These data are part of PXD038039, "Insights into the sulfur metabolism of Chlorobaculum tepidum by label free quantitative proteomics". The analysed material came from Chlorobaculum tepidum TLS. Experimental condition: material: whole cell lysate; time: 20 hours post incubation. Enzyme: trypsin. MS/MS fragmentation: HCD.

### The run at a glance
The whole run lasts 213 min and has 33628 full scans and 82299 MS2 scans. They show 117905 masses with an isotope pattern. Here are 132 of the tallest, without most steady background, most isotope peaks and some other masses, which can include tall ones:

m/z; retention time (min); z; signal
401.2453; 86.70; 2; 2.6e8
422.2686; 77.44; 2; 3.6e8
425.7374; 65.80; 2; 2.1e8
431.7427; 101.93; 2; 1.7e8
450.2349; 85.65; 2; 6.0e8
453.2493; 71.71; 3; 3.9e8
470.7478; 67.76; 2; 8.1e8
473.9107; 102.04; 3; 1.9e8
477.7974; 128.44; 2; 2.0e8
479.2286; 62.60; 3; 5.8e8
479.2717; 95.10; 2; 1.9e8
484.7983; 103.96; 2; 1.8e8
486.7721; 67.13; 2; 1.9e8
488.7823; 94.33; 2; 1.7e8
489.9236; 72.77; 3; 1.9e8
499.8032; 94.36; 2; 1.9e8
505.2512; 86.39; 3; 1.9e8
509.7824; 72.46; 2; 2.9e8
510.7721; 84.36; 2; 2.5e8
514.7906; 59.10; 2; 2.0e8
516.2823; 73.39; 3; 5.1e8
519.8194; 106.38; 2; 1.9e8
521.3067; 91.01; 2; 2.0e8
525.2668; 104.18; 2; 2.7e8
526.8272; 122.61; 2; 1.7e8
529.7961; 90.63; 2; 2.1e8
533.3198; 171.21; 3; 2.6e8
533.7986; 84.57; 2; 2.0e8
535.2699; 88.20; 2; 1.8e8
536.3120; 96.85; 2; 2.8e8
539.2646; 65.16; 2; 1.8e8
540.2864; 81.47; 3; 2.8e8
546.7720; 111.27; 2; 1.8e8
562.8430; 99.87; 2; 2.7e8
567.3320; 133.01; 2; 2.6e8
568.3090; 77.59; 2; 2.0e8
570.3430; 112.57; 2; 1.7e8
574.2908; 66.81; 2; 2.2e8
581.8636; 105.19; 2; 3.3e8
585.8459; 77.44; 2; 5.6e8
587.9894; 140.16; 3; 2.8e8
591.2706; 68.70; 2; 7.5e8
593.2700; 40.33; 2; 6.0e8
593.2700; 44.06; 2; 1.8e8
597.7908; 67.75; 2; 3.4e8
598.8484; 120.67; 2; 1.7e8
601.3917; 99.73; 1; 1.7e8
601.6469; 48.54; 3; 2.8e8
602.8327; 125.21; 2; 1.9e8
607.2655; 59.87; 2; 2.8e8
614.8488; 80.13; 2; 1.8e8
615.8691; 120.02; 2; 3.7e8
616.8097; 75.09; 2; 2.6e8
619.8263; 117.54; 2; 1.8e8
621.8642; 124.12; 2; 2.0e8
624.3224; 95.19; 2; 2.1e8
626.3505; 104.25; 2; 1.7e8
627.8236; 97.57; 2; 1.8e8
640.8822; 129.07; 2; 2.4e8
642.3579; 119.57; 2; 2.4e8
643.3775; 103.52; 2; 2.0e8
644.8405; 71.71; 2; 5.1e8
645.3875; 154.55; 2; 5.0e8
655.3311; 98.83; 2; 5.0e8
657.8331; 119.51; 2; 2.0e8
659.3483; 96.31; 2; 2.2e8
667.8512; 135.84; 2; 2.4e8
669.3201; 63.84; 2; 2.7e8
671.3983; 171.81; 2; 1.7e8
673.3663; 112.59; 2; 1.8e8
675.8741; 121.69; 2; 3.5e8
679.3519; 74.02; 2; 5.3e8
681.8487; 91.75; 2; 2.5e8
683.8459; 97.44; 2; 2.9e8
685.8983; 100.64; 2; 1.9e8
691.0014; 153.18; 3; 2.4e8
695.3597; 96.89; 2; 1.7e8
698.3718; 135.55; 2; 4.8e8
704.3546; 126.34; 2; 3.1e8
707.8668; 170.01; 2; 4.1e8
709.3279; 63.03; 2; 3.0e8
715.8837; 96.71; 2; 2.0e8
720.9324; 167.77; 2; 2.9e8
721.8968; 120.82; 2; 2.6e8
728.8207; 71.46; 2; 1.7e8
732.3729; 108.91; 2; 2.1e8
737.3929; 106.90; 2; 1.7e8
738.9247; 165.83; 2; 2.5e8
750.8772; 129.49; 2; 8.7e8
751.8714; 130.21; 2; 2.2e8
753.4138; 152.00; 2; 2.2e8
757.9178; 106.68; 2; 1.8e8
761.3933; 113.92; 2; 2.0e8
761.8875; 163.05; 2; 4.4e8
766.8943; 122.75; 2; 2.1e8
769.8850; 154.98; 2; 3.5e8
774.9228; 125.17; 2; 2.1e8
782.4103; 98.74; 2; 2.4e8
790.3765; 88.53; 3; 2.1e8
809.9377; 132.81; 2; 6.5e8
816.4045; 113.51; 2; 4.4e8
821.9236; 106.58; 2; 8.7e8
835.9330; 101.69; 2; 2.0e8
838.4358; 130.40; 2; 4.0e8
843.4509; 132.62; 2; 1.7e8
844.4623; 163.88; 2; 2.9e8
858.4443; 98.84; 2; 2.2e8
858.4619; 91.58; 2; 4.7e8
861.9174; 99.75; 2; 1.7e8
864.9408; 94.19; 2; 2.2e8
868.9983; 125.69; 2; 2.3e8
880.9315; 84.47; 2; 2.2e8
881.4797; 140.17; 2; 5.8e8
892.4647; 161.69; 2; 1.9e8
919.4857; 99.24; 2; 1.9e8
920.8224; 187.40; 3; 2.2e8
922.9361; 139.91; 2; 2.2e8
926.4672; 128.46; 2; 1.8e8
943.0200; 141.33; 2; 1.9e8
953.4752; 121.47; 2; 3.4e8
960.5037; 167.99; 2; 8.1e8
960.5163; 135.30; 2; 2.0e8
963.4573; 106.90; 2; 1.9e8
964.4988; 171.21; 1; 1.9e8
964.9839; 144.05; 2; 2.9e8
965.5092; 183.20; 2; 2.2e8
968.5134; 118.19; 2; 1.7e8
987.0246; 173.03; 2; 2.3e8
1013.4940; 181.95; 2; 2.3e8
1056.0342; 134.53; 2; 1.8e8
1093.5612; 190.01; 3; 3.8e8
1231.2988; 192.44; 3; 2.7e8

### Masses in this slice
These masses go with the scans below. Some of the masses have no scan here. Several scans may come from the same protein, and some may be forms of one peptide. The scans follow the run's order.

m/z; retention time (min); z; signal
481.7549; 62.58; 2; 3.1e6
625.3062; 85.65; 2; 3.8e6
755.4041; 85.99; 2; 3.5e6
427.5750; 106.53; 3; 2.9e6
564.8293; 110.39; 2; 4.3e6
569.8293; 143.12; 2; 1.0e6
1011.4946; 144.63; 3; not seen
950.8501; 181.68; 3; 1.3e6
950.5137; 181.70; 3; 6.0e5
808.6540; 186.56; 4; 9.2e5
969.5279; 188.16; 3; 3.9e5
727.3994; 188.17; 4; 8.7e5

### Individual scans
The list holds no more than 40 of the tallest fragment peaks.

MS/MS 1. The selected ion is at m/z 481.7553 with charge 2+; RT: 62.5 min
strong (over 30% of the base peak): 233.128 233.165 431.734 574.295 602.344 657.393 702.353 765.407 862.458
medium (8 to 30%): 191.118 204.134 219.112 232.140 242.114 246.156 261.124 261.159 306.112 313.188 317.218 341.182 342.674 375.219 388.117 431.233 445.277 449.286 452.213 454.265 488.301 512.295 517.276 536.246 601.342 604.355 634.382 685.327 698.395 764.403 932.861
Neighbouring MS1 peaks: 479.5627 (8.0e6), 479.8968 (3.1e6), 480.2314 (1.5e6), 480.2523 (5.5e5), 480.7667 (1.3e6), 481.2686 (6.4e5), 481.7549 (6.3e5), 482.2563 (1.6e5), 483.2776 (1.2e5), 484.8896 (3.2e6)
Rank 1: FLQGEGVGR (80%)
Source protein: Cobalt-precorrin-5B C(1)-methyltransferase (cbiDJ, Q8KFE3), if the peptide is right
Annotation: 574.295 -> y6, 702.353 -> y7, 233.165 -> a2, 685.327 -> y7-NH3, 342.674 -> y7-H2O++, 232.140 -> y2, 517.276 -> y5, 261.159 -> b2

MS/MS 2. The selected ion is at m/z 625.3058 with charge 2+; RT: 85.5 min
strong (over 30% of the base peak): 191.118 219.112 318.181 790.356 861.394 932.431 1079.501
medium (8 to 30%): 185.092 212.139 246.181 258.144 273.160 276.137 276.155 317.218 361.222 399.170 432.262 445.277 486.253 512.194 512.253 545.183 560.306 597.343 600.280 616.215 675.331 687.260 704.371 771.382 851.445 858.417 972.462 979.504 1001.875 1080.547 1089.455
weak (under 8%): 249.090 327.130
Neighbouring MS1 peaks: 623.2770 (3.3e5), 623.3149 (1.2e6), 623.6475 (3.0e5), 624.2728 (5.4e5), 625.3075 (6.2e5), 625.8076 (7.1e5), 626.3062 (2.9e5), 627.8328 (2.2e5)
Rank 1: GLFAADDDQAVK (99%)
Source protein: Phosphatidate cytidylyltransferase (CT1990, Q8KB08)
Annotation: 861.394 -> y8, 932.431 -> y9, 790.356 -> y7, 318.181 -> b3, 191.118 -> int. FA-CO, 1079.501 -> y10, 219.112 -> int. FA, 675.331 -> y6, 317.218 -> y3, 445.277 -> y4, 560.306 -> y5, 246.181 -> y2

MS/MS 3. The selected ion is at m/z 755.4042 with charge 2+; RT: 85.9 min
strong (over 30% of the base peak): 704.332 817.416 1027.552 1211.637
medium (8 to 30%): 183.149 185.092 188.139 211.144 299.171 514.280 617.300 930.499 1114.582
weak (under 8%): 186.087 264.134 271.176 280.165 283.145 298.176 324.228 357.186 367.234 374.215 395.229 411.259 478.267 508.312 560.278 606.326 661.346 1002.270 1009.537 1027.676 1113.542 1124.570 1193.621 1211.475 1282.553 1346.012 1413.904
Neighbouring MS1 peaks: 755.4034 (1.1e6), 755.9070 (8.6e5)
Rank 1: LGQPSPLLSGGEAQR (99%)
Source protein: UvrABC system protein A (uvrA1, Q8KBU3)
Annotation: 1211.637 -> y12, 1027.552 -> y10, 704.332 -> y7, 817.416 -> y8, 617.300 -> y6, 1114.582 -> y11, 514.280 -> y10++, 211.144 -> int. PL, 299.171 -> b3, 930.499 -> y9, 183.149 -> int. PL-CO, 185.092 -> int. PS, 374.215 -> y3, 661.346 -> y13-H2O++, 324.228 -> int. PLL, 395.229 -> int. PSPL, 186.087 -> int. GQ, 1009.537 -> y10-H2O, 411.259 -> int. SPLL, 606.326 -> y12++, 1193.621 -> y12-H2O, 271.176 -> a3, 298.176 -> int. SPL, 560.278 -> y5, 280.165 -> int. SPL-H2O, 357.186 -> y3-NH3, 508.312 -> int. PSPLL

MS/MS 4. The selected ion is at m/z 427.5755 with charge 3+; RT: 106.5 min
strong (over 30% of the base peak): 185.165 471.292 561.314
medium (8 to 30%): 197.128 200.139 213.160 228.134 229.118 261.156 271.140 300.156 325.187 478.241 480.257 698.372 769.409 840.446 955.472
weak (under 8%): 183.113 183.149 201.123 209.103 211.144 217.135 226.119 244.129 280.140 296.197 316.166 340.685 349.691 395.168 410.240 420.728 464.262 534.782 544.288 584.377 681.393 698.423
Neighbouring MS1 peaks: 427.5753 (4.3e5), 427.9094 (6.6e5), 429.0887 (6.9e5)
Rank 1: LVIDAAHPFAAR (99%)
Source protein: Cobalt-precorrin-5B C(1)-methyltransferase (cbiDJ, Q8KFE3)
Annotation: 561.314 -> y5, 185.165 -> a2, 955.472 -> y9, 213.160 -> b2, 698.372 -> y6, 229.118 -> int. ID, 300.156 -> int. IDA, 478.241 -> y9++, 840.446 -> y8, 769.409 -> y7, 349.691 -> y6++, 201.123 -> int. ID-CO, 395.168 -> int. DAAH, 209.103 -> int. AH, 420.728 -> y8++, 464.262 -> y4, 544.288 -> y5-NH3, 316.166 -> int. PFA, 280.140 -> int. AAH, 534.782 -> y10++

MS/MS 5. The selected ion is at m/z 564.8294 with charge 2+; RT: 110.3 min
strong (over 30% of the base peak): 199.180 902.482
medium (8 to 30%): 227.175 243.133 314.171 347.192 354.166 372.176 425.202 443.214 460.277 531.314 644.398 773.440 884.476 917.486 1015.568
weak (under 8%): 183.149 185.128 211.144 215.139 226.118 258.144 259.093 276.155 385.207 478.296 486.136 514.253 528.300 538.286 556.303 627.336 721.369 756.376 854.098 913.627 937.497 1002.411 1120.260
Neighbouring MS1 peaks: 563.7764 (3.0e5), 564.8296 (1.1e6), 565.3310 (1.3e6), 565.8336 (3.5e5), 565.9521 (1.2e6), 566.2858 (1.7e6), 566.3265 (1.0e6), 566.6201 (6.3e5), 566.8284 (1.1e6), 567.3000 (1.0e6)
Rank 1: LIEELALAEK (99%)
Source protein: 7,8-dihydroneopterin aldolase (folB, Q8KB54)
Annotation: 199.180 -> a2, 902.482 -> y8, 347.192 -> y3, 773.440 -> y7, 227.175 -> b2, 531.314 -> y5, 460.277 -> y4, 644.398 -> y6, 1015.568 -> y9, 443.214 -> int. EELA, 354.166 -> int. IEE-H2O, 884.476 -> y8-H2O, 372.176 -> int. IEE, 243.133 -> int. IE, 314.171 -> int. ELA, 259.093 -> int. EE, 276.155 -> y2, 215.139 -> int. IE-CO, 258.144 -> y2-H2O, 385.207 -> int. ALAE, 185.128 -> int. LA

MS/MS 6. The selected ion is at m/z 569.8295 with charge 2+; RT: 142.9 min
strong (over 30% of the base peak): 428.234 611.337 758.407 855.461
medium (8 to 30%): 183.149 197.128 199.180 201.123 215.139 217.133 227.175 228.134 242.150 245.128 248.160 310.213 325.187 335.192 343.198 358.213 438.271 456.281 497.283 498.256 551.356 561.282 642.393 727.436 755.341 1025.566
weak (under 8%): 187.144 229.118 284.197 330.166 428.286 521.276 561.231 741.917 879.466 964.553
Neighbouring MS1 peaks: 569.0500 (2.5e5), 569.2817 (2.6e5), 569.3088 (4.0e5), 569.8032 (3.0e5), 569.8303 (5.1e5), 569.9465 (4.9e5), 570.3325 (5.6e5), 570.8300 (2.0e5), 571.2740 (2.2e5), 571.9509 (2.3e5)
Rank 1: LGLPFIYSTK (99%)
Source protein: Cobalt-precorrin-5B C(1)-methyltransferase (cbiDJ, Q8KFE3)
Annotation: 855.461 -> y7, 428.234 -> y7++, 758.407 -> y6, 611.337 -> y5, 245.128 -> int. PF, 498.256 -> y4, 217.133 -> int. PF-CO, 358.213 -> int. LPF, 1025.566 -> y9, 335.192 -> y3, 248.160 -> y2, 284.197 -> b3, 521.276 -> int. PFIY

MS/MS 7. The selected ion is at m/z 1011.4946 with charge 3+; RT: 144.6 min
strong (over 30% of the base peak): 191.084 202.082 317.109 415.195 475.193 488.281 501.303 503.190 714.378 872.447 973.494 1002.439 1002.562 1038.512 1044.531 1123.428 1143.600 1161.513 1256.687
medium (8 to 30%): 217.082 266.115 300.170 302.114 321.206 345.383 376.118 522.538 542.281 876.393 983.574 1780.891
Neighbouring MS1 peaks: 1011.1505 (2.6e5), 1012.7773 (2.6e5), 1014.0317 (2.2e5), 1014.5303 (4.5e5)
Rank 1: NSDWIIDLGPEGGNGGGHIVATGTPEEIAR (90%)
Source protein: UvrABC system protein A (uvrA1, Q8KBU3)
Annotation: 1044.531 -> y10, 202.082 -> b2, 317.109 -> b3, 1143.600 -> y11, 1038.512 -> y22++, 872.447 -> y8, 973.494 -> y9, 714.378 -> y6, 503.190 -> b4, 1256.687 -> y12, 488.281 -> y4, 475.193 -> a4, 415.195 -> int. DWI, 302.114 -> int. DW, 300.170 -> int. WI

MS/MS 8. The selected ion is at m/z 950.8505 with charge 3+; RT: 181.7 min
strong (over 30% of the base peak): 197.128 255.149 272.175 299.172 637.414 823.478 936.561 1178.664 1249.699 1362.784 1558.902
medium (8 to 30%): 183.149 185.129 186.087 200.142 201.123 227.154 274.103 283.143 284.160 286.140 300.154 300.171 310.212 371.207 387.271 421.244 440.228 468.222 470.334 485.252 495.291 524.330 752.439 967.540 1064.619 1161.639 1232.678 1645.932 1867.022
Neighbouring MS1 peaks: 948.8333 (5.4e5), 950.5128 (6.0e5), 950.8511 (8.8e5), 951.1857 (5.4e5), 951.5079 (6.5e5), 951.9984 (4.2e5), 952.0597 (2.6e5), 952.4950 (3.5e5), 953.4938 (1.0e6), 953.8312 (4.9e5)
Rank 1: WLANLSADLGYSPVIANQLADLHLVR isolated at M+1 (99%)
Source protein: Cobalt-precorrin-5B C(1)-methyltransferase (cbiDJ, Q8KFE3)
Annotation: 1249.699 -> y11, 637.414 -> y5, 272.175 -> a2, 1558.902 -> y14, 1178.664 -> y10, 1362.784 -> y12, 823.478 -> y7, 197.128 -> int. PV, 936.561 -> y8, 299.172 -> int. LAN, 300.171 -> b2, 524.330 -> y4, 752.439 -> y6, 186.087 -> int. AN, 1645.932 -> y15, 1064.619 -> y9, 284.160 -> int. SPV, 1232.678 -> y11-NH3, 387.271 -> y3, 468.222 -> b4-NH3, 286.140 -> int. DLG, 274.103 -> int. SAD, 1161.639 -> y10-NH3, 495.291 -> int. PVIAN, 485.252 -> b4, 371.207 -> b3, 300.154 -> int. ADL, 310.212 -> int. PVI, 185.129 -> int. LA, 201.123 -> int. LS

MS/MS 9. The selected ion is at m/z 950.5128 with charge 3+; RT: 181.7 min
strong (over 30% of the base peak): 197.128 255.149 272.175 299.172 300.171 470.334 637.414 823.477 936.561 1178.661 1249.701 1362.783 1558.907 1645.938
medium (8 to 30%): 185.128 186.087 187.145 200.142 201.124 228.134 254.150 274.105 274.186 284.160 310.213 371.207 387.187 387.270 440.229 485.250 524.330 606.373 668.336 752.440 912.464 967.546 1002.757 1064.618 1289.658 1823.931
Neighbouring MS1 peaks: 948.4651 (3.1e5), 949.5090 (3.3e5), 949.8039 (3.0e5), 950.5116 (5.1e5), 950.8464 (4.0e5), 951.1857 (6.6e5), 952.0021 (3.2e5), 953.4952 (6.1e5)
Rank 1: WLANLSADLGYSPVIANQLADLHLVR (99%)
Source protein: Cobalt-precorrin-5B C(1)-methyltransferase (cbiDJ, Q8KFE3)
Annotation: 1249.701 -> y11, 1558.907 -> y14, 272.175 -> a2, 637.414 -> y5, 1178.661 -> y10, 823.477 -> y7, 936.561 -> y8, 1362.783 -> y12, 197.128 -> int. PV, 1645.938 -> y15, 300.171 -> b2, 299.172 -> int. LAN, 1064.618 -> y9, 524.330 -> y4, 186.087 -> int. AN, 387.270 -> y3, 371.207 -> b3, 185.128 -> int. LA, 668.336 -> b6-NH3, 310.213 -> int. PVI, 284.160 -> int. SPV, 228.134 -> int. NL, 752.440 -> y6, 387.187 -> int. LSAD, 274.105 -> int. SAD, 201.124 -> int. LS, 274.186 -> y2, 485.250 -> b4

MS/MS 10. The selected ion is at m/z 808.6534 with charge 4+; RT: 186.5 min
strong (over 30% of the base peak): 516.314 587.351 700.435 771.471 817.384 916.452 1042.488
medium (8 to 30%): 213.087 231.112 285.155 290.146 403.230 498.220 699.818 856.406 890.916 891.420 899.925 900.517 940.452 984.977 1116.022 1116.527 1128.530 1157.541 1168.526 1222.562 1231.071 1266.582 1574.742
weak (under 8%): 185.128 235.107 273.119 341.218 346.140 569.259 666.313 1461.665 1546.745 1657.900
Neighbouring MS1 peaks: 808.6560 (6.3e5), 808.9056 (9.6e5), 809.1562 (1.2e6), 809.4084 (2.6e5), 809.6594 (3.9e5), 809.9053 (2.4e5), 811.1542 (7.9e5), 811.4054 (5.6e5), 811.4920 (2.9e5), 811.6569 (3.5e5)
Rank 1: FDRPSVDVPDFEGLHSVADFTEALALLDR (99%)
Source protein: Cobalt-precorrin-5B C(1)-methyltransferase (cbiDJ, Q8KFE3)
Annotation: 587.351 -> y5, 817.384 -> b7, 1042.488 -> b19++, 516.314 -> y4, 700.435 -> y6, 916.452 -> b8, 771.471 -> y7, 403.230 -> y3, 1157.541 -> b21-H2O++, 1116.527 -> b20++ iso1, 900.517 -> y8, 1128.530 -> b10, 856.406 -> b15++, 984.977 -> b18++, 290.146 -> y2, 940.452 -> b17-H2O++, 1574.742 -> b14, 1266.582 -> b23++, 899.925 -> b16++, 891.420 -> b16-H2O++ iso1, 213.087 -> int. PD, 1231.071 -> b22++, 1116.022 -> b20++, 890.916 -> b16-H2O++, 1222.562 -> b22-NH3++, 273.119 -> y2-NH3, 1546.745 -> a14, 235.107 -> a2, 1461.665 -> b13, 185.128 -> int. AL

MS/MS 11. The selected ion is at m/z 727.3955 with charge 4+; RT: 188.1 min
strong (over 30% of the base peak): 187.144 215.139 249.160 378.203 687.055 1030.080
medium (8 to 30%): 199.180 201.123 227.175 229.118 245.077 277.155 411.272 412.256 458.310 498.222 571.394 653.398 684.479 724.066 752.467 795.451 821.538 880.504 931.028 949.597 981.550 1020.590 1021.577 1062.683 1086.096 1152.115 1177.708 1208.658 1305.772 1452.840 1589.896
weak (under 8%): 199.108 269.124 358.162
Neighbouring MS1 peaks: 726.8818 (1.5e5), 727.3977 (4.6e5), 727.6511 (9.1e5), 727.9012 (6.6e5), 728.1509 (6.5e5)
Rank 1: TLYILDEPTTGLHFQDIQHLLAVLR (90%)
Source protein: UvrABC system protein A (uvrA1, Q8KBU3)
Annotation: 187.144 -> a2, 1030.080 -> y18++, 249.160 -> int. LY-CO, 215.139 -> b2, 378.203 -> b3, 687.055 -> y18+++, 571.394 -> y5, 1452.840 -> y12, 684.479 -> y6, 795.451 -> y13++, 277.155 -> int. LY, 199.180 -> int. IL-CO, 821.538 -> y7, 1152.115 -> y20++, 1305.772 -> y11, 229.118 -> int. LD, 981.550 -> y17++, 1589.896 -> y13, 931.028 -> y16++, 1208.658 -> y21++, 949.597 -> y8, 880.504 -> y15++, 411.272 -> y7++, 458.310 -> y4, 201.123 -> int. LD-CO, 1062.683 -> y9, 245.077 -> int. DE, 227.175 -> int. IL, 1177.708 -> y10, 1086.096 -> y19-NH3++, 199.108 -> int. PT, 358.162 -> int. LDE

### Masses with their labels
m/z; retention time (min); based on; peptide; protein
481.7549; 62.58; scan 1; FLQGEGVGR (uncertain); cbiDJ, if the peptide is right
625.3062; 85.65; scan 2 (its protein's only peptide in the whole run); GLFAADDDQAVK; Phosphatidate cytidylyltransferase (Q8KB08) (rests on one peptide)
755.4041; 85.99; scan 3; LGQPSPLLSGGEAQR; uvrA1
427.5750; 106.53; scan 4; LVIDAAHPFAAR; cbiDJ
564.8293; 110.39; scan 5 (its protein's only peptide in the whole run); LIEELALAEK; folB (rests on one peptide)
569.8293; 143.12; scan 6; LGLPFIYSTK; cbiDJ
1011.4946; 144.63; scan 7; NSDWIIDLGPEGGNGGGHIVATGTPEEIAR; uvrA1
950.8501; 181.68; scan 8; WLANLSADLGYSPVIANQLADLHLVR isolated at M+1; cbiDJ
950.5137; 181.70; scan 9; WLANLSADLGYSPVIANQLADLHLVR; cbiDJ
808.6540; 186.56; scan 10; FDRPSVDVPDFEGLHSVADFTEALALLDR; cbiDJ
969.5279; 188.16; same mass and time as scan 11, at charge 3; TLYILDEPTTGLHFQDIQHLLAVLR; uvrA1
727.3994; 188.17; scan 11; TLYILDEPTTGLHFQDIQHLLAVLR; uvrA1

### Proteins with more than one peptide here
- Scans 3, 7 and 11: 3 peptides of UvrABC system protein A (uvrA1, Q8KBU3). These scans cover residues 825-839, 854-878 and 899-928 of its 950 residues.
- Scans 4, 6, 8, 9 and 10: 4 peptides of Cobalt-precorrin-5B C(1)-methyltransferase (cbiDJ, Q8KFE3). These scans cover residues 21-30, 64-75, 94-122 and 535-560 of its 610 residues. Scan 1 may belong here too.